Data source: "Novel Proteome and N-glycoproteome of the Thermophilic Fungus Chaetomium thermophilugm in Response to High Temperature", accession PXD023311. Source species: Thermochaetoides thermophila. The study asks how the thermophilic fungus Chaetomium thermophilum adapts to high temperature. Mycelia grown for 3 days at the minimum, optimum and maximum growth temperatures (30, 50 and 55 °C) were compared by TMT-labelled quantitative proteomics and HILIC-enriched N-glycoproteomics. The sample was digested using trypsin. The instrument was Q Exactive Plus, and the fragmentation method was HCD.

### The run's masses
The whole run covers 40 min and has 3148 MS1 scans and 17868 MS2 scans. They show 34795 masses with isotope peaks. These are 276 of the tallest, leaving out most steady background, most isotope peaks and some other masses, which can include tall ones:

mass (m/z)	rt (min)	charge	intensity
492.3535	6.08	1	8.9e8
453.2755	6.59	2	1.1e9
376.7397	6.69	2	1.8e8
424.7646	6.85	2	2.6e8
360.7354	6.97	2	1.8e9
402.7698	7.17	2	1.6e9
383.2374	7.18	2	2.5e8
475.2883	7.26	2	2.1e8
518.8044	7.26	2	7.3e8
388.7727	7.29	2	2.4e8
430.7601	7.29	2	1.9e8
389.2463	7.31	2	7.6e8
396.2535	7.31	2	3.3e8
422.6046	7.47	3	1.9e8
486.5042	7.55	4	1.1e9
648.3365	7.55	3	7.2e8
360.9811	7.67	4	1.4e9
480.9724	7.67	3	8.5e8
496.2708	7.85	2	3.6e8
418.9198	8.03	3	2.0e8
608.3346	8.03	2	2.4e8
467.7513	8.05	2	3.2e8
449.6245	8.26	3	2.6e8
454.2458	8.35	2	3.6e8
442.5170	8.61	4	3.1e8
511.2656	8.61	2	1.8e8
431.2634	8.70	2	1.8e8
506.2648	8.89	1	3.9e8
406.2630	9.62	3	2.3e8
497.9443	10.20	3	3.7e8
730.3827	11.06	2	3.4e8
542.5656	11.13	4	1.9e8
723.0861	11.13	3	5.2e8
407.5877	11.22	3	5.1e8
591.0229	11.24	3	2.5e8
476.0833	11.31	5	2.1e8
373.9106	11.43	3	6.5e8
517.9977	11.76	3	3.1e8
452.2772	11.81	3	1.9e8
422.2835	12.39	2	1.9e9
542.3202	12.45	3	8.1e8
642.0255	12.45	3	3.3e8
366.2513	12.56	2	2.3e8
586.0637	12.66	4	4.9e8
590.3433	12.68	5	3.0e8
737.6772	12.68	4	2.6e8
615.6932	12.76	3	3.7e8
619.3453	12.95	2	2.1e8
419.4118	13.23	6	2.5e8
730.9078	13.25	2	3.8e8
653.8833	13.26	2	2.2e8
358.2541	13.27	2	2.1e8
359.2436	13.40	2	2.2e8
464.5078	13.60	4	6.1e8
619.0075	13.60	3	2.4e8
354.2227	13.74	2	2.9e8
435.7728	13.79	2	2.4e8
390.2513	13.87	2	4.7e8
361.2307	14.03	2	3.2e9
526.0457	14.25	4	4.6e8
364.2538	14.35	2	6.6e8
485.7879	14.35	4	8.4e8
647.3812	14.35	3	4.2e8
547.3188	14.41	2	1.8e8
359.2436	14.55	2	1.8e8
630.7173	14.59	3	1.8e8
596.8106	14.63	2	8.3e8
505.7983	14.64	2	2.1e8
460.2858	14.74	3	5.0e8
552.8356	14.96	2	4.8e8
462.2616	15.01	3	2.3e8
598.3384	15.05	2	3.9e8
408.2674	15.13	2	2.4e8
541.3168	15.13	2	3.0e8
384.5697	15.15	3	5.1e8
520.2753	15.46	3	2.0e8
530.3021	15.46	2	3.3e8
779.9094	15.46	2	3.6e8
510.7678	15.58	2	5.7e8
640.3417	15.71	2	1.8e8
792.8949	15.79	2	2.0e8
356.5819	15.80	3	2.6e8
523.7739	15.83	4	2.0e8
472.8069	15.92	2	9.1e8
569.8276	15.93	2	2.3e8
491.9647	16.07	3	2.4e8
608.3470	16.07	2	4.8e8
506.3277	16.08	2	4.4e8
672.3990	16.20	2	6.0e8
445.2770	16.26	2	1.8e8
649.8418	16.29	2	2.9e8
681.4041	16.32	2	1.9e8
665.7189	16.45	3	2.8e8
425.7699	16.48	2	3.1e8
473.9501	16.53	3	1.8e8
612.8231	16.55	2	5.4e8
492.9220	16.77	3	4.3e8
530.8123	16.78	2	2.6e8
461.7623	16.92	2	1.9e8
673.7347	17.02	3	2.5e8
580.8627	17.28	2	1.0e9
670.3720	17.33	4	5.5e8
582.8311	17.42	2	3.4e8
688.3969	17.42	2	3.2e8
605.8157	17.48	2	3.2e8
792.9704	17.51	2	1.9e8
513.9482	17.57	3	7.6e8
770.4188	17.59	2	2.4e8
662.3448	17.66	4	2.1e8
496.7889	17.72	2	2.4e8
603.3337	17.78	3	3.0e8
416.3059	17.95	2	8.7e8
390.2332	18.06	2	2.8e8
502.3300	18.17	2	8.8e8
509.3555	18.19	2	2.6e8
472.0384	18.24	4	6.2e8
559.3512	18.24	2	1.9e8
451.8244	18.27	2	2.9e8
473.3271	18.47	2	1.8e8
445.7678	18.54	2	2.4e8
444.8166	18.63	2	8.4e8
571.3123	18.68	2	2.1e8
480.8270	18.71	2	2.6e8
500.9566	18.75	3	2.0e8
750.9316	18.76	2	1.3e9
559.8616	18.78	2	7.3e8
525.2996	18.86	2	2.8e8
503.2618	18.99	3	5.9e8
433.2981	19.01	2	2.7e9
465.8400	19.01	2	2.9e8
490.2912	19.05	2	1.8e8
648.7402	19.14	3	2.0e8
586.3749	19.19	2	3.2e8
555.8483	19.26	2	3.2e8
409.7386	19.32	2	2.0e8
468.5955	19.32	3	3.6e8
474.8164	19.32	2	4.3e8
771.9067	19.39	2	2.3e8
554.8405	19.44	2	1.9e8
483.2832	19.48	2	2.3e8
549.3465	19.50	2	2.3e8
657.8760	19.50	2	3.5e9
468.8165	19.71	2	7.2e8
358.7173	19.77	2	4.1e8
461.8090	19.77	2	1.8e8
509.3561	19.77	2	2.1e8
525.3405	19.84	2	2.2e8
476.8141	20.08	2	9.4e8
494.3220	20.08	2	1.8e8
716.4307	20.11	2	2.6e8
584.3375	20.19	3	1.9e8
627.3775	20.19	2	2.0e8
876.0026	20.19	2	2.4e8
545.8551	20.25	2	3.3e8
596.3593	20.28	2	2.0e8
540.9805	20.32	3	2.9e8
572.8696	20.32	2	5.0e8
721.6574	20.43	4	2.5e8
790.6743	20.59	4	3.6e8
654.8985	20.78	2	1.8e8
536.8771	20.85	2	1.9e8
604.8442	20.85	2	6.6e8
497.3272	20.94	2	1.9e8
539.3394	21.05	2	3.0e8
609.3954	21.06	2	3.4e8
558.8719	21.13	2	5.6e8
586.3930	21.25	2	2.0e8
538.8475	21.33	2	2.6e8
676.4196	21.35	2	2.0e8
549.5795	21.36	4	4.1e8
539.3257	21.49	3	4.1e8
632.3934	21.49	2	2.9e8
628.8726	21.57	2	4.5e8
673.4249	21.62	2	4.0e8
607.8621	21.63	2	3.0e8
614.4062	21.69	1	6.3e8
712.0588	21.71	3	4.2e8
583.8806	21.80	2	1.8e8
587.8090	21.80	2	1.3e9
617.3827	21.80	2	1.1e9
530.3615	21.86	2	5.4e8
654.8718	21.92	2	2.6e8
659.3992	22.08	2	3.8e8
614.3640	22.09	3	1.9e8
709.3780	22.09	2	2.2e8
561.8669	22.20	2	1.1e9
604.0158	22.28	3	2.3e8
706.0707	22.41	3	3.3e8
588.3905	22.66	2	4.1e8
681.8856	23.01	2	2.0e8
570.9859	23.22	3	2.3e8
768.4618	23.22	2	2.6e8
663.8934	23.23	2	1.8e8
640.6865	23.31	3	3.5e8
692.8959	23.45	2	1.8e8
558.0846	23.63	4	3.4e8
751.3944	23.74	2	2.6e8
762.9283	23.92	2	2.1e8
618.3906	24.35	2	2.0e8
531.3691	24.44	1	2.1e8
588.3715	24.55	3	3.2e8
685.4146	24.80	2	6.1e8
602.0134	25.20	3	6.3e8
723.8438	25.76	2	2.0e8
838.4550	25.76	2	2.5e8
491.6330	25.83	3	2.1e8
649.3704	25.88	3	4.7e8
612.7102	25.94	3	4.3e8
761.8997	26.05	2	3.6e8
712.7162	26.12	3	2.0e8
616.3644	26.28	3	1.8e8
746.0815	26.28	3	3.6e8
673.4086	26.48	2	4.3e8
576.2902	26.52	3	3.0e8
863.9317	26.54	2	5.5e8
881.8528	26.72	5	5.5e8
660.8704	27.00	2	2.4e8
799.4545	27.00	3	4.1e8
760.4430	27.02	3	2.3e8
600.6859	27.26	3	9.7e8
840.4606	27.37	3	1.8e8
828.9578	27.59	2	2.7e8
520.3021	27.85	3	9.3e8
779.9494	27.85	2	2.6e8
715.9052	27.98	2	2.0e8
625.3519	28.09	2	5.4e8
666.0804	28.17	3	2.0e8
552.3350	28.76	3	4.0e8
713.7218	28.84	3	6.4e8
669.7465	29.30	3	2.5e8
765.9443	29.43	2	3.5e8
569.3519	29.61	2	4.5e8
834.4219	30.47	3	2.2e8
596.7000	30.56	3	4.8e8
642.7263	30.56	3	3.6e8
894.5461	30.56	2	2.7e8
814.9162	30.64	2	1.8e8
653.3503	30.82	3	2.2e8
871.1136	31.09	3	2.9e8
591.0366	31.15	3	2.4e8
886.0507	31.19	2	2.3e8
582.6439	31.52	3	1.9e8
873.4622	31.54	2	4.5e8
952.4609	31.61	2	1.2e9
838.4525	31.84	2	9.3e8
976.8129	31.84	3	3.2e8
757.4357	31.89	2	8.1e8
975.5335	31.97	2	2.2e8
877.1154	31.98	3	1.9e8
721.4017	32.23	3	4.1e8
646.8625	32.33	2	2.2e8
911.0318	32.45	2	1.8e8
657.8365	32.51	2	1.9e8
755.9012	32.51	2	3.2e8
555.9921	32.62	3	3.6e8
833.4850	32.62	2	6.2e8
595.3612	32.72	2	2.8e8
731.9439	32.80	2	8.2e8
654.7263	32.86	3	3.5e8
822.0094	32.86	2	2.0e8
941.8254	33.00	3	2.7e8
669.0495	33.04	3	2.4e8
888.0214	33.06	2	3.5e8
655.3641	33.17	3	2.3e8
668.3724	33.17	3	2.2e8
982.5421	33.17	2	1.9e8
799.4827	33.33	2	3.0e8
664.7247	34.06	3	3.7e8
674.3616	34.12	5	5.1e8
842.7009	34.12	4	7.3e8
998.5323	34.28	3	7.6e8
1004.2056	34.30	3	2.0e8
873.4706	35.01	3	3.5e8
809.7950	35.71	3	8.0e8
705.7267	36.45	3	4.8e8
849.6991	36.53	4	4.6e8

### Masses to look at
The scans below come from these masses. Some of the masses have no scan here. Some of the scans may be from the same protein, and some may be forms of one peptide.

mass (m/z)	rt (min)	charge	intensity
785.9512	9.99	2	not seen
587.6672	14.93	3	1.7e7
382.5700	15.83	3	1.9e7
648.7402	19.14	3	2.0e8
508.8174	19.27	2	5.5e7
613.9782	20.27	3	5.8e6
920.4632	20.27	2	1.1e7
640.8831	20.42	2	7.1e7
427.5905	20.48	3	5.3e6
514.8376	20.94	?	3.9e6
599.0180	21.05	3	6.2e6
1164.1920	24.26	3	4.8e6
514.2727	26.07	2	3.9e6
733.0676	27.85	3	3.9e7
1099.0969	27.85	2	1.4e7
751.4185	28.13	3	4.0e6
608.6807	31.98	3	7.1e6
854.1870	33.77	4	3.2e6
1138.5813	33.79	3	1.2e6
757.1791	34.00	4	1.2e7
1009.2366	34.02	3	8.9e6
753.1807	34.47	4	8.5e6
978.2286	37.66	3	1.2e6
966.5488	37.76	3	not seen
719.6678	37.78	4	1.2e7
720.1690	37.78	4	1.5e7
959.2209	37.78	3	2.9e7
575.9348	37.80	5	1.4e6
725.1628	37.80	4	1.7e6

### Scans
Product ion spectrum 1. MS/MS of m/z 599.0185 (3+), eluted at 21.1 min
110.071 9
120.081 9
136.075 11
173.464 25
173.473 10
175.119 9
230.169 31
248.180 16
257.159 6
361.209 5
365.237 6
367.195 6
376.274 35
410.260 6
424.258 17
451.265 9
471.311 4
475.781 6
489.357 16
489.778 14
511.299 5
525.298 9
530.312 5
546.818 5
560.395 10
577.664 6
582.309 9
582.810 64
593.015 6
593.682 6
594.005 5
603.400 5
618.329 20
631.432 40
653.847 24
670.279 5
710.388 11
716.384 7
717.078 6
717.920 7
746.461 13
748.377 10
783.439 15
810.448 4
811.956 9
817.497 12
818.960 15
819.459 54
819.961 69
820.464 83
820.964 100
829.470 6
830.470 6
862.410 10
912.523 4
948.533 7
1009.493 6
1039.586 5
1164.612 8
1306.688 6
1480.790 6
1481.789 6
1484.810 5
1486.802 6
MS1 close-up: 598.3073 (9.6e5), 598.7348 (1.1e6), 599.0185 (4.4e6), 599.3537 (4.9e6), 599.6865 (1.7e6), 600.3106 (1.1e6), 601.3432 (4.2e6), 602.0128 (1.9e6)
Candidate: [TMT6plex]-MK[TMT6plex]EMADAALK[TMT6plex]
Confidence: 99%
Source protein: Valine--tRNA ligase, mitochondrial (CTHT_0011860, G0S102, Chaetomium thermophilum)
Matched peaks: y1 376.274, y2 489.357, y3 560.395, y4 631.432, y5 746.461, y6 817.497, y7 948.533, y9++ 717.920, b1 361.209, b3++ 424.258, b4++ 489.778, b5++ 525.298, b6 1164.612, b6++ 582.810, b7++ 618.329, b8 1306.688, b8++ 653.847, b9++ 710.388, prec-H2O+++ 593.015, tag ion 230.169

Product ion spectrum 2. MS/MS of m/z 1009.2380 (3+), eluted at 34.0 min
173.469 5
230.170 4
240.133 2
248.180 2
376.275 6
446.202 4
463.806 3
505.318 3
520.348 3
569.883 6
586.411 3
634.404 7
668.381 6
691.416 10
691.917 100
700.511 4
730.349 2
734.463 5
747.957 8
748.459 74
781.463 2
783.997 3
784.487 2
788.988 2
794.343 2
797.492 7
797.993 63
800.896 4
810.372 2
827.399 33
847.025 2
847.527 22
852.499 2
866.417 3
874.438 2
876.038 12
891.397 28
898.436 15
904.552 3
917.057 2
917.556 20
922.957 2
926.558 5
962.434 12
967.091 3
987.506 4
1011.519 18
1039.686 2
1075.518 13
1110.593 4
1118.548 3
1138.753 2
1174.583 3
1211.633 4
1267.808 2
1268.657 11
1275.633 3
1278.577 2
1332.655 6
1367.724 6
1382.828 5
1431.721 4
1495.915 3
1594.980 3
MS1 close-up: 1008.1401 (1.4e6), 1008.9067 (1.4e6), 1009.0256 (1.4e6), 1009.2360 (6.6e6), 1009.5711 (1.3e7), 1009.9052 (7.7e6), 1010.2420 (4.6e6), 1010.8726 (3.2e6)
Candidate: [TMT6plex]-IK[TMT6plex]PELVEDIVVGTVLAPGGGATEM[Oxidation]R
Confidence: 99%
Source protein: acetyl-CoA C-acyltransferase (CTHT_0042470, G0SAJ1, Chaetomium thermophilum)
Matched peaks: y8 794.343, y9 891.397, y9++ 446.202, y10 962.434, y11 1075.518, y12 1174.583, y13 1275.633, y14 1332.655, y15 1431.721, b2 700.511, b4++ 463.806, b5 1039.686, b5++ 520.348, b6 1138.753, b6++ 569.883, b7 1267.808, b7++ 634.404, b8 1382.828, b8++ 691.917, b9 1495.915, b9++ 748.459, b10 1594.980, b10++ 797.993, b11++ 847.527, b12++ 876.038, b13++ 926.558, y8-CH4SO 730.349, y9-CH4SO 827.399, y10-CH4SO 898.436, y11-CH4SO 1011.519, y12-CH4SO 1110.593, y13-CH4SO 1211.633, y14-CH4SO 1268.657, y15-CH4SO 1367.724, b10-H2O++ 788.988, b13-H2O++ 917.556, b14-H2O++ 967.091, tag ion 230.170

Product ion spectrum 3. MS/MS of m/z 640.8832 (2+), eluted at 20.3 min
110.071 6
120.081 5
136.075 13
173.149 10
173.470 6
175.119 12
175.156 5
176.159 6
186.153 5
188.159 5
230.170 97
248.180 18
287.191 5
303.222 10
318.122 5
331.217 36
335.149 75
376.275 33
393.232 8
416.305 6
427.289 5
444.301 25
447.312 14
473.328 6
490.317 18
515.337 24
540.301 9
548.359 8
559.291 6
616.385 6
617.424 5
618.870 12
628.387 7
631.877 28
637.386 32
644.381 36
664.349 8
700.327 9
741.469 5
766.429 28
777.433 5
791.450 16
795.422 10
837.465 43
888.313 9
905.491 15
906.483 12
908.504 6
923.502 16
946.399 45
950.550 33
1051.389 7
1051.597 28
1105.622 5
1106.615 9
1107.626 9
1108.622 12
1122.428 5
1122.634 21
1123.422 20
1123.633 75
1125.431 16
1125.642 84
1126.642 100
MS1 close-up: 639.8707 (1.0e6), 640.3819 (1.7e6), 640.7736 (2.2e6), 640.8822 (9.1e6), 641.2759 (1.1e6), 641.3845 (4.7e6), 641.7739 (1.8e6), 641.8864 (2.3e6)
Candidate: [TMT6plex]-TLAEFNK[TMT6plex]
Confidence: 99%
Source protein: Valine--tRNA ligase, mitochondrial (CTHT_0011860, G0S102, Chaetomium thermophilum)
Matched peaks: y1 376.275, y2 490.317, y3 637.386, y4 766.429, y5 837.465, y6 950.550, b1 331.217, b2 444.301, b3 515.337, b4 644.381, b5 791.450, b6 905.491, a1 303.222, a2 416.305, a4 616.385, prec-H2O++ 631.877, immonium F 120.081, tag ion 230.170

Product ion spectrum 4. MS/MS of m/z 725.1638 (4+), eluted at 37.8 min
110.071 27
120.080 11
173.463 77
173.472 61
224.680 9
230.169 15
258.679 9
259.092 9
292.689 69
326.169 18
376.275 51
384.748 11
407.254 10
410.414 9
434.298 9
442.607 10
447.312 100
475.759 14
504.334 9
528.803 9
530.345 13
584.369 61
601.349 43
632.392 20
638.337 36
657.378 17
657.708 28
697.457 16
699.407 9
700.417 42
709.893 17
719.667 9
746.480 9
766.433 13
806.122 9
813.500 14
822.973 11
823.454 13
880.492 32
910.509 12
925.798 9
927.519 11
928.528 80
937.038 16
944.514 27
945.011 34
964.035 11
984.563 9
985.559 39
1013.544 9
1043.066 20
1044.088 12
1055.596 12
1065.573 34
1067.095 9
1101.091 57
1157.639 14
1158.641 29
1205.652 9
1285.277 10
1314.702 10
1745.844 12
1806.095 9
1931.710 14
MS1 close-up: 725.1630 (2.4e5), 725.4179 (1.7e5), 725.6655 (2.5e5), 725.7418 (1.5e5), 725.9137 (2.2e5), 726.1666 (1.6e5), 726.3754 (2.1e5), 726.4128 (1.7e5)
Candidate: [TMT6plex]-SLGNVIDPLDIISGIELEALHAK[TMT6plex] with a sodium ion in place of a proton (+21.982 Da) (unlocalised)
Confidence: 90%
Source protein: Valine--tRNA ligase, mitochondrial (CTHT_0011860, G0S102, Chaetomium thermophilum)
Matched peaks: y1 376.275, y2 447.312, y3 584.369, y3++ 292.689, y4 697.457, y5++ 384.748, y11++ 709.893, y12++ 766.433, y13++ 822.973, y14++ 880.492, y15++ 937.038, y16++ 985.559, y16+++ 657.378, y17++ 1043.066, y21+++ 823.454, b4 601.349, b5 700.417, b6 813.500, b7 928.528, b7-H2O 910.509, internal-IDP 326.169, immonium H 110.071, tag ion 230.169, y16+++ isotope 657.708

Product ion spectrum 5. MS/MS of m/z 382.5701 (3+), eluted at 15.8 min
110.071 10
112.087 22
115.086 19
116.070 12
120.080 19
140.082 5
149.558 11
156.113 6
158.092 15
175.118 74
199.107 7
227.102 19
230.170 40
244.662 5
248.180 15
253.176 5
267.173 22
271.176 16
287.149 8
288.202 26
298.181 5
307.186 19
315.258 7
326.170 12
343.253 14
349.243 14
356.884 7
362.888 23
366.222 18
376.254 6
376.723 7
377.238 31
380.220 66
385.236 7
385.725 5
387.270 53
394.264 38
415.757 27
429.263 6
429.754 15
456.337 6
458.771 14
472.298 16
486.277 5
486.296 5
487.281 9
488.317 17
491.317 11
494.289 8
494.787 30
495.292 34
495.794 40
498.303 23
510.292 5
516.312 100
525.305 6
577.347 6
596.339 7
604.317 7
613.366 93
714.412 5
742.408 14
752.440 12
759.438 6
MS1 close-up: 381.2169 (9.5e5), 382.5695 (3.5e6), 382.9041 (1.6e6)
Candidate: [TMT6plex]-FRPEVLR
Confidence: 99%
Source protein: Uncharacterized protein (CTHT_0024800, G0S5M5, Chaetomium thermophilum)
Matched peaks: y1 175.118, y2 288.202, y3 387.270, y4 516.312, y5 613.366, y5++ 307.186, y6++ 385.236, b1 377.238, b2++ 267.173, b4 759.438, b4++ 380.220, b5++ 429.754, b6++ 486.296, y1-NH3 158.092, y2-NH3 271.176, y4-H2O 498.303, y5-NH3 596.339, y5-H2O++ 298.181, y6-NH3 752.440, y6-NH3++ 376.723, b4-NH3 742.408, a1 349.243, internal-PE-CO 199.107, internal-PE 227.102, internal-PEV 326.170, immonium R-NH3 112.087, immonium F 120.080, tag ion 230.170

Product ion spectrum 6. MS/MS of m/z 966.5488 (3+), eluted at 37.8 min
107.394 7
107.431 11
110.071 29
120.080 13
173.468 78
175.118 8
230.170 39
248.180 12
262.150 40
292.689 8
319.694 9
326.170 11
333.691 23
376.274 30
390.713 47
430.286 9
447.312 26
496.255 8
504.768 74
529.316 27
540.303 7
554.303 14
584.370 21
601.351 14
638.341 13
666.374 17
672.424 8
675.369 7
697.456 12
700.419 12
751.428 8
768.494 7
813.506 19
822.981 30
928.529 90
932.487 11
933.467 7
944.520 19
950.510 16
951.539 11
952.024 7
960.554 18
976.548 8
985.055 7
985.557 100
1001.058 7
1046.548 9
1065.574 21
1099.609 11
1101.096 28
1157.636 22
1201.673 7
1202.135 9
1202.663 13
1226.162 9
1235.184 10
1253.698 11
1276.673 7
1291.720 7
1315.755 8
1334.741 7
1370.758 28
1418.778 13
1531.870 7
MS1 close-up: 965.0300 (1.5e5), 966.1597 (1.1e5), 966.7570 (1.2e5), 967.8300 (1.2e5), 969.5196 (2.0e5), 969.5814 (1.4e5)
Same neutral mass as scan 4, at another charge and at about the same time. Recurring here: scan 4's b7, y1, y2, y3, y3++, y4, y13++ and y16++.
Candidate: [TMT6plex]-SLGNVIDPLDIISGIELEALHAK[TMT6plex] with a sodium ion in place of a proton (+21.982 Da); the site is not settled
Confidence: 90%
Source protein: Valine--tRNA ligase, mitochondrial (CTHT_0011860, G0S102, Chaetomium thermophilum)
Matched peaks: y1 376.274, y2 447.312, y3 584.370, y3++ 292.689, y4 697.456, y5 768.494, y10++ 666.374, y11 1418.778, y12 1531.870, y13++ 822.981, y16++ 985.557, y18++ 1099.609, b2 430.286, b4 601.351, b5 700.419, b6 813.506, b7 928.529, b10 1253.698, b21++ 1226.162, y16-H2O++ 976.548, a5 672.424, prec-H2O+++ 960.554, internal-IDP 326.170, immonium H 110.071, tag ion 230.170

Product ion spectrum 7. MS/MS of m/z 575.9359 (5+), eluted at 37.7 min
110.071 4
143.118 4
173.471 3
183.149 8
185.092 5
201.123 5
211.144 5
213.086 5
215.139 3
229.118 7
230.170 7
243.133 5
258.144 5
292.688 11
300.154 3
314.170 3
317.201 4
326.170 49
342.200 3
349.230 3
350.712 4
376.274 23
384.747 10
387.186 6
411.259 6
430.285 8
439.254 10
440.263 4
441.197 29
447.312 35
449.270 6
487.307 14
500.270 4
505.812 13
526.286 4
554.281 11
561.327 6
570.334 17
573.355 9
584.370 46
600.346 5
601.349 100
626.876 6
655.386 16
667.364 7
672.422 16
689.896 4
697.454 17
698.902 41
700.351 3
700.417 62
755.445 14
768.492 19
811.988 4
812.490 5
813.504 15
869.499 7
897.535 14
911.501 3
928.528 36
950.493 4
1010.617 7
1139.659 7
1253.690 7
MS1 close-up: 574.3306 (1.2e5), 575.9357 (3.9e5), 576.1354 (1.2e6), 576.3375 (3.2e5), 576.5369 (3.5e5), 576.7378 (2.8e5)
Relative to scan 6, the neutral mass is about 21.98 Da lighter. The peaks in common include that scan's b7, b10, y1, y2, y3, y3++, y4 and y5. Moved by the same mass, divided by the ion's charge: that scan's y10++ to 655.386, y13++ to 811.988.
Candidate: [TMT6plex]-SLGNVIDPLDIISGIELEALHAK[TMT6plex]
Confidence: 99%
Source protein: Valine--tRNA ligase, mitochondrial (CTHT_0011860, G0S102, Chaetomium thermophilum)
Matched peaks: y1 376.274, y2 447.312, y3 584.370, y3++ 292.688, y4 697.454, y4++ 349.230, y5 768.492, y5++ 384.747, y6 897.535, y6++ 449.270, y7 1010.617, y7++ 505.812, y8 1139.659, y8++ 570.334, y9++ 626.876, y10++ 655.386, y11++ 698.902, y12++ 755.445, y13++ 811.988, y14++ 869.499, b1 317.201, b2 430.285, b3 487.307, b4 601.349, b5 700.417, b6 813.504, b7 928.528, b10 1253.690, y6-H2O++ 440.263, y8-H2O++ 561.327, y11-H2O++ 689.896, b7-NH3 911.501, a4 573.355, a5 672.422, internal-PL-CO 183.149, internal-DP-CO 185.092, internal-IS 201.123, internal-PL 211.144, internal-DP 213.086, internal-IE-CO 215.139, internal-ID 229.118, internal-IE 243.133, internal-ISG 258.144, internal-GIE 300.154, internal-LEA 314.170, internal-IDP 326.170, internal-LDI 342.200, internal-SGIE 387.186, internal-IDPL 439.254, internal-DPLD 441.197, immonium H 110.071, tag ion 230.170, y13++ isotope 812.490

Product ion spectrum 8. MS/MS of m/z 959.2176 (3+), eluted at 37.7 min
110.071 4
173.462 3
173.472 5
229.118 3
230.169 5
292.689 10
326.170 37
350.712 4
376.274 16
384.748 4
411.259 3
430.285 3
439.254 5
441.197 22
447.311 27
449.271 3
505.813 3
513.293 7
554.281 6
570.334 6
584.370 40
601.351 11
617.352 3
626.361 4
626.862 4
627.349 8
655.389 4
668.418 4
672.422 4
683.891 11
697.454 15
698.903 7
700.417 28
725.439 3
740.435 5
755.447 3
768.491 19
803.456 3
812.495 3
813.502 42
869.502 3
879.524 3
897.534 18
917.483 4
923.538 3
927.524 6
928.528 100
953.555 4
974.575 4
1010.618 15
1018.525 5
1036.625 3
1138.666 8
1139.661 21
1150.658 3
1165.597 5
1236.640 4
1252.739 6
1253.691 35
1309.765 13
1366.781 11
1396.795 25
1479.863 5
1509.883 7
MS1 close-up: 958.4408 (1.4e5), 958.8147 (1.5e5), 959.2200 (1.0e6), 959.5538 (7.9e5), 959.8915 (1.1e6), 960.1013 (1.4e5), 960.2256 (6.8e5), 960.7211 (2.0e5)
The same neutral mass as scan 7, in a different charge state and at about the same time. Shared peaks include scan 7's y7, y7++, y8, y8++, y10++, y11++, y12++ and y14++.
Candidate: [TMT6plex]-SLGNVIDPLDIISGIELEALHAK[TMT6plex]
Confidence: 99%
Source protein: Valine--tRNA ligase, mitochondrial (CTHT_0011860, G0S102, Chaetomium thermophilum)
Matched peaks: y1 376.274, y2 447.311, y3 584.370, y3++ 292.689, y4 697.454, y5 768.491, y5++ 384.748, y6 897.534, y6++ 449.271, y7 1010.618, y7++ 505.813, y8 1139.661, y8++ 570.334, y9 1252.739, y10 1309.765, y10++ 655.389, y11 1396.795, y11++ 698.903, y12 1509.883, y12++ 755.447, y14++ 869.502, y16++ 974.575, b2 430.285, b4 601.351, b5 700.417, b6 813.502, b7 928.528, b9 1138.666, b10 1253.691, b11 1366.781, b12 1479.863, y6-H2O 879.524, a5 672.422, internal-ID 229.118, internal-IDP 326.170, internal-IDPL 439.254, internal-DPLD 441.197, immonium H 110.071, tag ion 230.169

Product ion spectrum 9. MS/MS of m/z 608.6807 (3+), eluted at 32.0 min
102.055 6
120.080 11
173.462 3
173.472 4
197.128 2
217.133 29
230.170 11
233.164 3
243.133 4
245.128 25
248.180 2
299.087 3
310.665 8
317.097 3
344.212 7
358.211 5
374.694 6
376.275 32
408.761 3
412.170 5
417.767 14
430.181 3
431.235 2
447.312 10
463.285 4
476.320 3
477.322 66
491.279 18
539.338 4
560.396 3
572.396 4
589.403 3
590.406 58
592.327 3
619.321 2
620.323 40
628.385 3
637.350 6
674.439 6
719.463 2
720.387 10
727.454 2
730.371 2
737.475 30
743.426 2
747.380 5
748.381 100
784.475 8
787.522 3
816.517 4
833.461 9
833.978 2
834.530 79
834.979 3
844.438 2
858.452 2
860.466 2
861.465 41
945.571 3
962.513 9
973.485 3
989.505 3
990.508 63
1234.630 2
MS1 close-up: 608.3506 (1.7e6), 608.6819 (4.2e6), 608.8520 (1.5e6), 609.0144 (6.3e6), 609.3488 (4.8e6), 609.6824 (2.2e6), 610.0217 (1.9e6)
Candidate: [TMT6plex]-NFEQLEPFLTK[TMT6plex]
Confidence: 99%
Source protein: Methyltransferase type 11 domain-containing protein (CTHT_0019980, G0S377, Chaetomium thermophilum)
Matched peaks: y1 376.275, y2 477.322, y3 590.406, y4 737.475, y5 834.530, y5++ 417.767, b1 344.212, b2 491.279, b3 620.323, b4 748.381, b5 861.465, b6 990.508, b8 1234.630, y3-H2O 572.396, y4-H2O 719.463, y5-H2O 816.517, y5-H2O++ 408.761, b4-H2O 730.371, b5-NH3 844.438, b6-NH3 973.485, a2 463.285, a3 592.327, a4 720.387, a6 962.513, internal-PF-CO 217.133, internal-LE 243.133, internal-PF 245.128, internal-PFL 358.211, immonium E 102.055, immonium F 120.080, tag ion 230.170
Probable second peptide in the scan: [TMT6plex]-ALVDVGLADGFYK[TMT6plex] (3+), giving y2 539.338, b4 628.385, b5 727.454, y4 743.426, b6 784.475, y5 858.452

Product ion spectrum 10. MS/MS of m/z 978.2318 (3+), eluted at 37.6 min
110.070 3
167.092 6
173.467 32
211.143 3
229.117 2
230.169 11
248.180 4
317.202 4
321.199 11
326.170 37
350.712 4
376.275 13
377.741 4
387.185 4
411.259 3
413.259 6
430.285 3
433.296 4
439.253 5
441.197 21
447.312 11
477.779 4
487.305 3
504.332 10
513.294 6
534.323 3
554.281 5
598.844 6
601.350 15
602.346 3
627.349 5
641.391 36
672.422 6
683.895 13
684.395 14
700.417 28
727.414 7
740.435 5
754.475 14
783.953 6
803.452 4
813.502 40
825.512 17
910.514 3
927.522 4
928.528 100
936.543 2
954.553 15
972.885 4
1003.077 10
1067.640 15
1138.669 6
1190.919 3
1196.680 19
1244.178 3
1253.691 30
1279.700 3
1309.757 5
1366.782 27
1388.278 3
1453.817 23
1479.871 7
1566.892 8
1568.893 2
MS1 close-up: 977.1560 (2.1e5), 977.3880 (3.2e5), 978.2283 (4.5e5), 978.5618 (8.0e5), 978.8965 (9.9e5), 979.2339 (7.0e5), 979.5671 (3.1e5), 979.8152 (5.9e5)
Against scan 7, this peptide measures about 57.03 Da heavier. The peaks in common include scan 7's b3, b4, b5, b6, b7, b10, y1 and y2. Shifted by that mass, divided by the ion's charge: that scan's y3 to 641.391, y3++ to 321.199, y4 to 754.475, y4++ to 377.741, y5 to 825.512.
Candidate: [TMT6plex]-SLGNVIDPLDIISGIELEALH[Carbamidomethyl]AK[TMT6plex]
Confidence: 75%
Competing matches: anything else (confidence 25%)
Source protein: Valine--tRNA ligase, mitochondrial (CTHT_0011860, G0S102, Chaetomium thermophilum), if the peptide is right
Matched peaks: y1 376.275, y2 447.312, y3 641.391, y3++ 321.199, y4 754.475, y4++ 377.741, y5 825.512, y5++ 413.259, y6 954.553, y6++ 477.779, y7 1067.640, y7++ 534.323, y8 1196.680, y8++ 598.844, y9 1309.757, y10++ 683.895, y11 1453.817, y11++ 727.414, y12++ 783.953, y16++ 1003.077, b1 317.202, b2 430.285, b3 487.305, b4 601.350, b5 700.417, b6 813.502, b7 928.528, b9 1138.669, b10 1253.691, b11 1366.782, b12 1479.871, b13 1566.892, y6-H2O 936.543, b7-H2O 910.514, a5 672.422, internal-PL 211.143, internal-ID 229.117, internal-IDP 326.170, internal-SGIE 387.185, internal-IDPL 439.253, internal-DPLD 441.197, immonium H 110.070, tag ion 230.169, y10++ isotope 684.395

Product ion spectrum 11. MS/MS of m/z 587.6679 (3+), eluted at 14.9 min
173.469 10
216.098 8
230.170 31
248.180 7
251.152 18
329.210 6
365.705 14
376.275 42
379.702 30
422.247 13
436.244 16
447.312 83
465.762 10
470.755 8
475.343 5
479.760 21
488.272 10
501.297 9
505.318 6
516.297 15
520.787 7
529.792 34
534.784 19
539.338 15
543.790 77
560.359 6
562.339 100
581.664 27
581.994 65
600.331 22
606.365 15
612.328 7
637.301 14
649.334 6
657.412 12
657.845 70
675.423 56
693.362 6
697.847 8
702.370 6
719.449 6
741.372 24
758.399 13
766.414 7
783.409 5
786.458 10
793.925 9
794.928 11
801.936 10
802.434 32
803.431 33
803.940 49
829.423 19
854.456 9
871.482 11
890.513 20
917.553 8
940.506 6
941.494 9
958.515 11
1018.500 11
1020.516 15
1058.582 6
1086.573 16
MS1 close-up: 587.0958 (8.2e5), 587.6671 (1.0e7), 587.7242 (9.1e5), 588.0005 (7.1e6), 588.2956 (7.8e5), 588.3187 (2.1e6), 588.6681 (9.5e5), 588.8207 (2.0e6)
Candidate: [TMT6plex]-RDQELSQLDAK[TMT6plex]
Confidence: 99%
Source protein: Uncharacterized protein (CTHT_0024800, G0S5M5, Chaetomium thermophilum)
Matched peaks: y1 376.275, y2 447.312, y3 562.339, y4 675.423, y6 890.513, b2 501.297, b2++ 251.152, b4 758.399, b4++ 379.702, b5 871.482, b5++ 436.244, b6 958.515, b6++ 479.760, b7 1086.573, b7++ 543.790, b8++ 600.331, b9++ 657.845, b10++ 693.362, y4-H2O 657.412, y4-H2O++ 329.210, y5-NH3 786.458, b3-NH3 612.328, b4-NH3 741.372, b5-NH3 854.456, b6-H2O 940.506, b6-NH3 941.494, b6-H2O++ 470.755, b7-H2O++ 534.784, b9-NH3++ 649.334, a7 1058.582, prec-H2O+++ 581.664, prec-NH3+++ 581.994, internal-SQ 216.098, tag ion 230.170

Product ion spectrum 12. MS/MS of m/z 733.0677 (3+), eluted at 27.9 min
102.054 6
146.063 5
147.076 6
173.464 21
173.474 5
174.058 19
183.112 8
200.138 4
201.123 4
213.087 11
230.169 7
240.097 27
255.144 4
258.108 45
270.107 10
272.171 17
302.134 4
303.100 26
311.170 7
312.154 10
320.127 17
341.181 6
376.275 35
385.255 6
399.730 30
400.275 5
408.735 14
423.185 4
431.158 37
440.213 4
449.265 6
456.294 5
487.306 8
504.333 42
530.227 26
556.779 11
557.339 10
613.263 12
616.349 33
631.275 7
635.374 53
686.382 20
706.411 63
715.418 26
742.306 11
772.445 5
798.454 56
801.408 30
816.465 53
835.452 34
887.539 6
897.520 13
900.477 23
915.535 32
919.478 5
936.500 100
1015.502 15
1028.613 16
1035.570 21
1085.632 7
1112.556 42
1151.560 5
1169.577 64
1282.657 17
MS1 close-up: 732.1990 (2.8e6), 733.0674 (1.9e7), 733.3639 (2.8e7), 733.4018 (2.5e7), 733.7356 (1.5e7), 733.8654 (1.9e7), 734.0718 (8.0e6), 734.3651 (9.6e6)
Candidate: [TMT6plex]-GISEVTVLGPDVDETALPR
Confidence: 99%
Source protein: Valine--tRNA ligase, mitochondrial (CTHT_0011860, G0S102, Chaetomium thermophilum)
Matched peaks: y2 272.171, y3 385.255, y4 456.294, y5 557.339, y6 686.382, y7 801.408, y8 900.477, y9 1015.502, y10 1112.556, y10++ 556.779, y11 1169.577, y12 1282.657, b2 400.275, b3 487.306, b4 616.349, b5 715.418, b6 816.465, b7 915.535, b8 1028.613, b9 1085.632, y2-NH3 255.144, y11-H2O 1151.560, b6-H2O 798.454, b7-H2O 897.520, a7 887.539, internal-IS-H2O 183.112, internal-IS 201.123, internal-PD 213.087, internal-GPD 270.107, internal-ETA 302.134, internal-PDV 312.154, immonium E 102.054, tag ion 230.169

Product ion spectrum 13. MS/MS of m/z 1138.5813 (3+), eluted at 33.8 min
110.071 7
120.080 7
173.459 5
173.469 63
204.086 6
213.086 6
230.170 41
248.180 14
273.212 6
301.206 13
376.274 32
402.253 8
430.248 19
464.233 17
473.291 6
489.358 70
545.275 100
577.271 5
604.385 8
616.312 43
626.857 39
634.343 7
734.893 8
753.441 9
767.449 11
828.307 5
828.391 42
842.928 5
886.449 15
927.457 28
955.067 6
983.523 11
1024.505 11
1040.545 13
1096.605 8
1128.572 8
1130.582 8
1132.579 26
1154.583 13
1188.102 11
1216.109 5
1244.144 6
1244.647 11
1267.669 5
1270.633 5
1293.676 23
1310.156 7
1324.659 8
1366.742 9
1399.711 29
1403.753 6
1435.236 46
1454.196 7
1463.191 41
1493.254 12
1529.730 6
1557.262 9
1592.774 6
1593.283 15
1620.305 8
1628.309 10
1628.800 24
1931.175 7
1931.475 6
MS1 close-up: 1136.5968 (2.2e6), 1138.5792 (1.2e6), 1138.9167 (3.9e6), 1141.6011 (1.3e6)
Candidate: [TMT6plex]-AEDAPDVLNLVFESSETDRISEYDLK[TMT6plex]
Confidence: 99%
Source protein: Proliferating cell nuclear antigen (CTHT_0061010, G0SF70, Chaetomium thermophilum)
Matched peaks: y1 376.274, y2 489.358, y3 604.385, y4 767.449, y6 983.523, y7 1096.605, y8++ 626.857, y10++ 734.893, y12++ 842.928, y13++ 886.449, y15++ 1024.505, y17++ 1130.582, y19++ 1244.144, y20++ 1293.676, y22++ 1399.711, y23++ 1435.236, y25++ 1557.262, b1 301.206, b2 430.248, b3 545.275, b4 616.312, b6 828.391, b7 927.457, b8 1040.545, b9 1154.583, b10 1267.669, b11 1366.742, b20++ 1216.109, b24++ 1463.191, b24-H2O++ 1454.196, a1 273.212, a2 402.253, prec-H2O+++ 1132.579, internal-PD 213.086, immonium F 120.080, tag ion 230.170, y19++ isotope 1244.647

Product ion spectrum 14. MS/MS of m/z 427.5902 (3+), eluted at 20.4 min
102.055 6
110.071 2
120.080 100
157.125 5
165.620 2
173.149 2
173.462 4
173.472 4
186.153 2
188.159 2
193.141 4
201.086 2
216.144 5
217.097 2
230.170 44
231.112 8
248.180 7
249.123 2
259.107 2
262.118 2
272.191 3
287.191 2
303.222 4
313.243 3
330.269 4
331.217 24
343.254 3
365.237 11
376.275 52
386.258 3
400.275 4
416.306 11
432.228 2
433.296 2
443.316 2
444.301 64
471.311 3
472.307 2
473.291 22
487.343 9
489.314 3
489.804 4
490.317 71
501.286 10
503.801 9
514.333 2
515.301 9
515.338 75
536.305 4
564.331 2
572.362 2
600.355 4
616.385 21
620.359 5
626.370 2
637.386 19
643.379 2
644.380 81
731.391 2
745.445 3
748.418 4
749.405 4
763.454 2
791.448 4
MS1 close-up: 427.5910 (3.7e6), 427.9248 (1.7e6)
Same neutral mass as scan 3, in a different charge state and at about the same time. The peaks in common include that scan's b1, b2, b3, b4, b5, y1, y2 and y3.
Candidate: [TMT6plex]-TLAEFNK[TMT6plex]
Confidence: 99%
Source protein: Valine--tRNA ligase, mitochondrial (CTHT_0011860, G0S102, Chaetomium thermophilum)
Matched peaks: y1 376.275, y2 490.317, y3 637.386, b1 331.217, b2 444.301, b3 515.338, b4 644.380, b5 791.448, y2-H2O 472.307, y2-NH3 473.291, y3-NH3 620.359, y4-H2O 748.418, y4-NH3 749.405, b4-H2O 626.370, a1 303.222, a2 416.306, a3 487.343, a4 616.385, a5 763.454, internal-AE 201.086, internal-FN 262.118, immonium E 102.055, immonium F 120.080, tag ion 230.170

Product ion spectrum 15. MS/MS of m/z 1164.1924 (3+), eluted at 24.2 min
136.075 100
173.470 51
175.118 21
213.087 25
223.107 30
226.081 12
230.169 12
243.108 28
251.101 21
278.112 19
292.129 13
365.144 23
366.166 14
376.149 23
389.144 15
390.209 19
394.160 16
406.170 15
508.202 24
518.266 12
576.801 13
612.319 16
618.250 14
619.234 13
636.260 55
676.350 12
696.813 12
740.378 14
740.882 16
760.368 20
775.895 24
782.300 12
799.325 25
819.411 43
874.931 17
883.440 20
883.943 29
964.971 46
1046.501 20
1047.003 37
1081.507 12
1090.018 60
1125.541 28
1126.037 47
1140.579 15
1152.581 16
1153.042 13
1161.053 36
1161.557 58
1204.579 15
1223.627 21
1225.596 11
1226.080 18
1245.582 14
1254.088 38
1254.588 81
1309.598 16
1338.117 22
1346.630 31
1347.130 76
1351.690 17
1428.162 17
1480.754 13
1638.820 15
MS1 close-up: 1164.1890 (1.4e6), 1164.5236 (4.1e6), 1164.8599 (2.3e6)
Candidate: no confident match

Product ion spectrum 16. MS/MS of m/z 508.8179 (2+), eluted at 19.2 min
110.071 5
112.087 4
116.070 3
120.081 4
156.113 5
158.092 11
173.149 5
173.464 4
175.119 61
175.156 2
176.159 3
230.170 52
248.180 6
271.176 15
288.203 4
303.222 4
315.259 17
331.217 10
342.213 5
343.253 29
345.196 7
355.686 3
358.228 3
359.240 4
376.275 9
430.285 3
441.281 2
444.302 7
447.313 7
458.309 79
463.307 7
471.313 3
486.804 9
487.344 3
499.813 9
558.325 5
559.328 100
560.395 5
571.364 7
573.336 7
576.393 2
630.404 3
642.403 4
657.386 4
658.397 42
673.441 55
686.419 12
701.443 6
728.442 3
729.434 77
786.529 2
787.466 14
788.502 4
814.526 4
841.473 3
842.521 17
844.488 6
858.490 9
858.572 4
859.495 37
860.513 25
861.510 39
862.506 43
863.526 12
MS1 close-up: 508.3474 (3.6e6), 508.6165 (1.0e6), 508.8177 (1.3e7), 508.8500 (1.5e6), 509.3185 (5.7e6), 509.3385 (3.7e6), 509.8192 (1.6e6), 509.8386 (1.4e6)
Candidate: [TMT6plex]-TLDVALR
Confidence: 99%
Source protein: Valine--tRNA ligase, mitochondrial (CTHT_0011860, G0S102, Chaetomium thermophilum)
Matched peaks: y1 175.119, y2 288.203, y3 359.240, y4 458.309, y5 573.336, y6 686.419, b1 331.217, b2 444.302, b3 559.328, b4 658.397, b5 729.434, b6 842.521, y1-NH3 158.092, y2-NH3 271.176, y3-NH3 342.213, y4-NH3 441.281, a1 303.222, a4 630.404, a5 701.443, a6 814.526, prec-H2O++ 499.813, immonium R-NH3 112.087, tag ion 230.170

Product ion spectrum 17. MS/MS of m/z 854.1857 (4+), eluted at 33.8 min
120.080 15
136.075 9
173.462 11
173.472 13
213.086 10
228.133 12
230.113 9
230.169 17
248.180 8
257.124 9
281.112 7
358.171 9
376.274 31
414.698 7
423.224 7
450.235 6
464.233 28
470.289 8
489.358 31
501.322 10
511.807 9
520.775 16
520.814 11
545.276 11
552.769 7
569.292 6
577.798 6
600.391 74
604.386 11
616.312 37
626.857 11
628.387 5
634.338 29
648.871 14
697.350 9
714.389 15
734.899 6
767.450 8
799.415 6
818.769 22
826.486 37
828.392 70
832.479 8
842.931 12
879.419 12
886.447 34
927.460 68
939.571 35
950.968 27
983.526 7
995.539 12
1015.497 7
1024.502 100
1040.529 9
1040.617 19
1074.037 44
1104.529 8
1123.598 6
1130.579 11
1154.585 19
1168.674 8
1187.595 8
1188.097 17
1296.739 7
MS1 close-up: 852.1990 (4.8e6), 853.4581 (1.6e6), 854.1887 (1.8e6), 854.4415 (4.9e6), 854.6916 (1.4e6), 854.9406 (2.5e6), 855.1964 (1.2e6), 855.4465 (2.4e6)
The same neutral mass as scan 13, at another charge and at about the same time. Recurring here: that scan's y4, y6, y8++, y10++, y12++, y13++, y15++ and y17++.
Candidate: [TMT6plex]-AEDAPDVLNLVFESSETDRISEYDLK[TMT6plex]
Confidence: 99%
Source protein: Proliferating cell nuclear antigen (CTHT_0061010, G0SF70, Chaetomium thermophilum)
Matched peaks: y1 376.274, y2 489.358, y3 604.386, y4 767.450, y6 983.526, y8++ 626.857, y10++ 734.899, y11++ 799.415, y12++ 842.931, y13++ 886.447, y14++ 950.968, y15++ 1024.502, y16++ 1074.037, y17++ 1130.579, y18++ 1187.595, b3 545.276, b4 616.312, b6 828.392, b7 927.460, b9 1154.585, y15-H2O++ 1015.497, internal-PD 213.086, internal-LN 228.133, immonium F 120.080, immonium Y 136.075, tag ion 230.169, y18++ isotope 1188.097

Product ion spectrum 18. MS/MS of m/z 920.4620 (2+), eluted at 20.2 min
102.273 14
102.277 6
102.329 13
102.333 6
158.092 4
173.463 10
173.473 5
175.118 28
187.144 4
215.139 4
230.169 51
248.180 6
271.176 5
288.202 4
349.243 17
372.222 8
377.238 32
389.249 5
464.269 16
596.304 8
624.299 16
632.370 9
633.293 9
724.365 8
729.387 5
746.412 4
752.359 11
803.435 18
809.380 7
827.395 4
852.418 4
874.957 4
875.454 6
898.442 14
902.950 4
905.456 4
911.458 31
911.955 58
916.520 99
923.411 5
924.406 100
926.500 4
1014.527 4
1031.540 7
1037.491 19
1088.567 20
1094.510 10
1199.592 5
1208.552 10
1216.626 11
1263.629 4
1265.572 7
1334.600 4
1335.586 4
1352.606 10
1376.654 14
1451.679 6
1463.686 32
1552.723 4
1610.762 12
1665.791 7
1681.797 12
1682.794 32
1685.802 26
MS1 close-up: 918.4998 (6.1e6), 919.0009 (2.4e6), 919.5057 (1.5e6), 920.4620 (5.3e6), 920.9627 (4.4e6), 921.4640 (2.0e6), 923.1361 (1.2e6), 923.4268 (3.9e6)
Candidate: [TMT6plex]-FSC[Carbamidomethyl]QGDIGNGSVTLR
Confidence: 99%
Source protein: Proliferating cell nuclear antigen (CTHT_0061010, G0SF70, Chaetomium thermophilum)
Matched peaks: y1 175.118, y2 288.202, y3 389.249, y6 632.370, y7 746.412, y8 803.435, y9 916.520, y10 1031.540, y11 1088.567, y12 1216.626, y13 1376.654, y14 1463.686, b1 377.238, b2 464.269, b3 624.299, b4 752.359, b5 809.380, b6 924.406, b7 1037.491, b8 1094.510, b9 1208.552, b10 1265.572, b11 1352.606, b12 1451.679, b13 1552.723, b14 1665.791, y1-NH3 158.092, y2-NH3 271.176, y3-NH3 372.222, y7-NH3 729.387, y10-NH3 1014.527, y12-NH3 1199.592, b11-H2O 1334.600, b11-NH3 1335.586, a1 349.243, a3 596.304, a4 724.365, prec-H2O++ 911.458, prec-NH3++ 911.955, internal-TL-CO 187.144, internal-TL 215.139, tag ion 230.169

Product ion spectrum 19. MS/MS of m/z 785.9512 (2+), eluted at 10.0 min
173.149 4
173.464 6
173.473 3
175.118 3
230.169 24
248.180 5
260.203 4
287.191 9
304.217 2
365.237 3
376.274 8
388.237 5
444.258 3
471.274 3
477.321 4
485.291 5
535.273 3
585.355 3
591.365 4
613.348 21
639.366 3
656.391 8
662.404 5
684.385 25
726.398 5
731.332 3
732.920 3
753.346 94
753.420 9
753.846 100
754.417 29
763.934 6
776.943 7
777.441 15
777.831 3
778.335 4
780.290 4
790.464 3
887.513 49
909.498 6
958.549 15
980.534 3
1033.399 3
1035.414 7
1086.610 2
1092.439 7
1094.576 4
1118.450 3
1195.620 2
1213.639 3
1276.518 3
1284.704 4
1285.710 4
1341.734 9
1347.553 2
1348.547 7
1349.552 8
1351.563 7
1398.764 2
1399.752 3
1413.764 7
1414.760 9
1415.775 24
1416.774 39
Candidate: [TMT6plex]-GPTQAPGAANTK[TMT6plex]
Confidence: 99%
Source protein: Fe2OG dioxygenase domain-containing protein (CTHT_0047190, G0S9U3, Chaetomium thermophilum)
Matched peaks: y1 376.274, y2 477.321, y3 591.365, y4 662.404, y6 790.464, y7 887.513, y7++ 444.258, y8 958.549, y9 1086.610, y11 1284.704, b1 287.191, b3 485.291, b4 613.348, b5 684.385, b8 909.498, b9 980.534, b10 1094.576, b11 1195.620, a4 585.355, a5 656.391, prec-H2O++ 776.943, prec-NH3++ 777.441, tag ion 230.169, y11 isotope 1285.710

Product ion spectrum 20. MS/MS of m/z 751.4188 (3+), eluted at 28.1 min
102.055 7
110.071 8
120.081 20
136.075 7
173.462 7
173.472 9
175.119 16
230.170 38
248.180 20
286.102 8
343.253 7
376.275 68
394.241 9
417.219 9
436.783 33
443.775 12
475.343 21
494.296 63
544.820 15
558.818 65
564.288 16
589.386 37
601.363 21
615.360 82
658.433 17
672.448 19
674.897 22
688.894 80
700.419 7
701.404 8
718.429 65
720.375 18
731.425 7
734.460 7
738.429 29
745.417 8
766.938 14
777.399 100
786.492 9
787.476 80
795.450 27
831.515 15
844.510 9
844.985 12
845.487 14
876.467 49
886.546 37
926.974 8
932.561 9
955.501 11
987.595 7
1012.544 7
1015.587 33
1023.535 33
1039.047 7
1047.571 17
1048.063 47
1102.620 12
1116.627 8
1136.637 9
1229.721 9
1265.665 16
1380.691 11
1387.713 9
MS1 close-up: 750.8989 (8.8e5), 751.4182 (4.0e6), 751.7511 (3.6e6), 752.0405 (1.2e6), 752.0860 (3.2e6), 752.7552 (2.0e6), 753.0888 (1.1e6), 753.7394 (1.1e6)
Candidate: [TMT6plex]-IK[TMT6plex]GDDELFVGGVFGANR
Confidence: 99%
Source protein: protein-tyrosine-phosphatase (CTHT_0021070, G0S3H6, Chaetomium thermophilum)
Matched peaks: y1 175.119, y4 417.219, y5 564.288, y7 720.375, y8 777.399, y9 876.467, y10 1023.535, y12 1265.665, y13 1380.691, y16++ 955.501, b1 343.253, b4++ 436.783, b5++ 494.296, b6 1116.627, b6++ 558.818, b7 1229.721, b7++ 615.360, b8++ 688.894, b9++ 738.429, b10++ 766.938, b11++ 795.450, b12++ 844.985, prec-H2O+++ 745.417, immonium E 102.055, immonium F 120.081, tag ion 230.170, b12++ isotope 845.487

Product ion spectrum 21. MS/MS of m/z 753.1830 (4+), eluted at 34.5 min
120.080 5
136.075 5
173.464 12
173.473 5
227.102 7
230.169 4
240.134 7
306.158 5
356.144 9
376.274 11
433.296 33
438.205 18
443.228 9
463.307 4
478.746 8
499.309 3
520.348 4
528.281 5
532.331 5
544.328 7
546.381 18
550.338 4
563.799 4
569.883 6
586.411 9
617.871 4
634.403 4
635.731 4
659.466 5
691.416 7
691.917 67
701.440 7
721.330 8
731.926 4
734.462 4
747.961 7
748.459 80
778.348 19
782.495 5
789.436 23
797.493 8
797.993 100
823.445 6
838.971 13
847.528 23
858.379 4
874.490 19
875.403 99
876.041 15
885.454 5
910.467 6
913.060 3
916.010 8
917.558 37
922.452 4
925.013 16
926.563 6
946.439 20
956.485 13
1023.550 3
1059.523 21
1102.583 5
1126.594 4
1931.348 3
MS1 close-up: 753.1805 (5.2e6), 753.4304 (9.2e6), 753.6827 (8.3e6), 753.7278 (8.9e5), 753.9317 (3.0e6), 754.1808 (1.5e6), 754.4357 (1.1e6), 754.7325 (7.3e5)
Against scan 2, this peptide measures about 15.99 Da lighter. Recurring here: scan 2's b6++, b7++, b8++, b9++, b10++, b11++, b12++ and b13++. Shifted by that mass, divided by the ion's charge: that scan's y8 to 778.348, y9 to 875.403, y9++ to 438.205, y10 to 946.439, y11 to 1059.523.
Candidate: [TMT6plex]-IK[TMT6plex]PELVEDIVVGTVLAPGGGATEMR
Confidence: 99%
Source protein: acetyl-CoA C-acyltransferase (CTHT_0042470, G0SAJ1, Chaetomium thermophilum)
Matched peaks: y2 306.158, y7 721.330, y8 778.348, y9 875.403, y9++ 438.205, y10 946.439, y11 1059.523, b5++ 520.348, b6++ 569.883, b7++ 634.403, b8++ 691.917, b9++ 748.459, b10++ 797.993, b11++ 847.528, b12++ 876.041, b13++ 926.563, y9-NH3 858.379, b13-H2O++ 917.558, internal-PE 227.102, tag ion 230.169

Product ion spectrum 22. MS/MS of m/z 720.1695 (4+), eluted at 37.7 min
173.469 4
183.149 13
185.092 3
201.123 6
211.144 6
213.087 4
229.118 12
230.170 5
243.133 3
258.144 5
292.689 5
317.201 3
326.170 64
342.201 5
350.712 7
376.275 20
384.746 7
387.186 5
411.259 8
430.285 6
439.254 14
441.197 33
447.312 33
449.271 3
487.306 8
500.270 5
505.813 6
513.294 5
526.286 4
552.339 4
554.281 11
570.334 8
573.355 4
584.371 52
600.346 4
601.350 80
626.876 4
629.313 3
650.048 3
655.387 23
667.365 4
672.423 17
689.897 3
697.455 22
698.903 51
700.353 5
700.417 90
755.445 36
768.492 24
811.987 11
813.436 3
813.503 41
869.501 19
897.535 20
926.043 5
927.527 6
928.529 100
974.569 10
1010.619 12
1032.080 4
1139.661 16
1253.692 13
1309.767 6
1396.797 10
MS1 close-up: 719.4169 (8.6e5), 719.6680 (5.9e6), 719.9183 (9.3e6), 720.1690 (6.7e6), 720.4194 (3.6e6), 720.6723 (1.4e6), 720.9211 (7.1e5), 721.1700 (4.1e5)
Candidate: [TMT6plex]-SLGNVIDPLDIISGIELEALHAK[TMT6plex] at M+2
Confidence: 99%
Source protein: Valine--tRNA ligase, mitochondrial (CTHT_0011860, G0S102, Chaetomium thermophilum)
Matched peaks: y1 376.275, y2 447.312, y3 584.371, y3++ 292.689, y4 697.455, y5 768.492, y5++ 384.746, y6 897.535, y6++ 449.271, y7 1010.619, y7++ 505.813, y8 1139.661, y8++ 570.334, y9++ 626.876, y10 1309.767, y10++ 655.387, y11 1396.797, y11++ 698.903, y12++ 755.445, y13++ 811.987, y14++ 869.501, y15++ 926.043, y16++ 974.569, y16+++ 650.048, y17++ 1032.080, b1 317.201, b2 430.285, b3 487.306, b4 601.350, b5 700.417, b6 813.503, b7 928.529, b10 1253.692, y11-H2O++ 689.897, a4 573.355, a5 672.423, internal-PL-CO 183.149, internal-DP-CO 185.092, internal-IS 201.123, internal-PL 211.144, internal-DP 213.087, internal-ID 229.118, internal-IE 243.133, internal-ISG 258.144, internal-IDP 326.170, internal-LDI 342.201, internal-SGIE 387.186, internal-IDPL 439.254, internal-DPLD 441.197, internal-PLDII 552.339, tag ion 230.170

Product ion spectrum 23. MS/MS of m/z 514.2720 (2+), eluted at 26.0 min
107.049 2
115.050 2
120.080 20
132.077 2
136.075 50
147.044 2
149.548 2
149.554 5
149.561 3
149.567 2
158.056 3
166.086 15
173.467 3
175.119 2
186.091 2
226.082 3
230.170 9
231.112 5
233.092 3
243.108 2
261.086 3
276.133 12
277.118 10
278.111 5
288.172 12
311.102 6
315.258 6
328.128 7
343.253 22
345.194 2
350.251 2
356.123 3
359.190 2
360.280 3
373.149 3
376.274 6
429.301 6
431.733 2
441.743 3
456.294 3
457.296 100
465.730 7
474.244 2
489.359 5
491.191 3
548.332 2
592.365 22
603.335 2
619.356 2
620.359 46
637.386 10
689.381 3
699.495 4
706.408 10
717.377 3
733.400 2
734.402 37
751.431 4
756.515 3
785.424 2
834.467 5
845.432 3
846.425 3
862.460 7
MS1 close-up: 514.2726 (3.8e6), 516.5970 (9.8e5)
Candidate: unassigned

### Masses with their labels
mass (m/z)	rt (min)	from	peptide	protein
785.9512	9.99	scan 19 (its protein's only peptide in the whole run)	[TMT6plex]-GPTQAPGAANTK[TMT6plex]	Fe2OG dioxygenase domain-containing protein (G0S9U3) (rests on one peptide)
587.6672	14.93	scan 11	[TMT6plex]-RDQELSQLDAK[TMT6plex]	Uncharacterized protein (G0S5M5)
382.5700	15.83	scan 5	[TMT6plex]-FRPEVLR	Uncharacterized protein (G0S5M5)
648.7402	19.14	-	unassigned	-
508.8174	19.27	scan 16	[TMT6plex]-TLDVALR	Valine--tRNA ligase, mitochondrial (G0S102)
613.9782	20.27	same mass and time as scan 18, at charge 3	[TMT6plex]-FSC[Carbamidomethyl]QGDIGNGSVTLR	CTHT_0061010
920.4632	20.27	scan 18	[TMT6plex]-FSC[Carbamidomethyl]QGDIGNGSVTLR	CTHT_0061010
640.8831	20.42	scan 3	[TMT6plex]-TLAEFNK[TMT6plex]	Valine--tRNA ligase, mitochondrial (G0S102)
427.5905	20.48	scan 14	[TMT6plex]-TLAEFNK[TMT6plex]	Valine--tRNA ligase, mitochondrial (G0S102)
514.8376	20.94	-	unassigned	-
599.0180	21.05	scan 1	[TMT6plex]-MK[TMT6plex]EMADAALK[TMT6plex]	Valine--tRNA ligase, mitochondrial (G0S102)
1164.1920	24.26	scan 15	unassigned	-
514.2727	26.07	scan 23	unassigned	-
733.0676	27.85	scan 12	[TMT6plex]-GISEVTVLGPDVDETALPR	Valine--tRNA ligase, mitochondrial (G0S102)
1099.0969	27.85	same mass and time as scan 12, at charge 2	[TMT6plex]-GISEVTVLGPDVDETALPR	Valine--tRNA ligase, mitochondrial (G0S102)
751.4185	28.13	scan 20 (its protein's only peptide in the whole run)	[TMT6plex]-IK[TMT6plex]GDDELFVGGVFGANR	protein-tyrosine-phosphatase (G0S3H6) (rests on one peptide)
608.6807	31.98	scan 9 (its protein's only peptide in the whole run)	[TMT6plex]-NFEQLEPFLTK[TMT6plex]	Methyltransferase type 11 domain-containing protein (G0S377) (rests on one peptide)
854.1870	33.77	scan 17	[TMT6plex]-AEDAPDVLNLVFESSETDRISEYDLK[TMT6plex]	CTHT_0061010
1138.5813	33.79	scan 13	[TMT6plex]-AEDAPDVLNLVFESSETDRISEYDLK[TMT6plex]	CTHT_0061010
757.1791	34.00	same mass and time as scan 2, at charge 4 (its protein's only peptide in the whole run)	[TMT6plex]-IK[TMT6plex]PELVEDIVVGTVLAPGGGATEM[Oxidation]R	acetyl-CoA C-acyltransferase (G0SAJ1) (rests on one peptide)
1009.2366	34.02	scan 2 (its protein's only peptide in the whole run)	[TMT6plex]-IK[TMT6plex]PELVEDIVVGTVLAPGGGATEM[Oxidation]R	acetyl-CoA C-acyltransferase (G0SAJ1) (rests on one peptide)
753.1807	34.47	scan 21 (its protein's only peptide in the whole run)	[TMT6plex]-IK[TMT6plex]PELVEDIVVGTVLAPGGGATEMR	acetyl-CoA C-acyltransferase (G0SAJ1) (rests on one peptide)
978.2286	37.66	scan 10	[TMT6plex]-SLGNVIDPLDIISGIELEALH[Carbamidomethyl]AK[TMT6plex] (uncertain)	Valine--tRNA ligase, mitochondrial (G0S102), if the peptide is right
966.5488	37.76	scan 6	[TMT6plex]-SLGNVIDPLDIISGIELEALHAK[TMT6plex] with a sodium ion in place of a proton (+21.982 Da) (unlocalised)	Valine--tRNA ligase, mitochondrial (G0S102)
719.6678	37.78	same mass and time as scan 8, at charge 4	[TMT6plex]-SLGNVIDPLDIISGIELEALHAK[TMT6plex]	Valine--tRNA ligase, mitochondrial (G0S102)
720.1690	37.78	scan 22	[TMT6plex]-SLGNVIDPLDIISGIELEALHAK[TMT6plex] at M+2	Valine--tRNA ligase, mitochondrial (G0S102)
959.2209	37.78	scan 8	[TMT6plex]-SLGNVIDPLDIISGIELEALHAK[TMT6plex]	Valine--tRNA ligase, mitochondrial (G0S102)
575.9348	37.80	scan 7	[TMT6plex]-SLGNVIDPLDIISGIELEALHAK[TMT6plex]	Valine--tRNA ligase, mitochondrial (G0S102)
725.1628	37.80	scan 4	[TMT6plex]-SLGNVIDPLDIISGIELEALHAK[TMT6plex] and a sodium ion in place of a proton (+21.982 Da), position not fixed by the fragments	Valine--tRNA ligase, mitochondrial (G0S102)

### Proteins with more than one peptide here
- Scans 1, 3, 4, 6, 7, 8, 12, 14, 16 and 22: 5 peptides of Valine--tRNA ligase, mitochondrial (CTHT_0011860, G0S102, Chaetomium thermophilum). These scans cover residues 451-460, 631-653, 816-822, 923-941 and 1023-1029 of its 1037 residues. Scan 10 may belong here too.
- Scans 5 and 11: 2 peptides of Uncharacterized protein (CTHT_0024800, G0S5M5, Chaetomium thermophilum). These scans cover residues 369-375 and 412-422 of its 447 residues.
- Scans 13, 17 and 18: 2 peptides of Proliferating cell nuclear antigen (CTHT_0061010, G0SF70, Chaetomium thermophilum). These scans cover residues 92-117 and 169-183 of its 259 residues.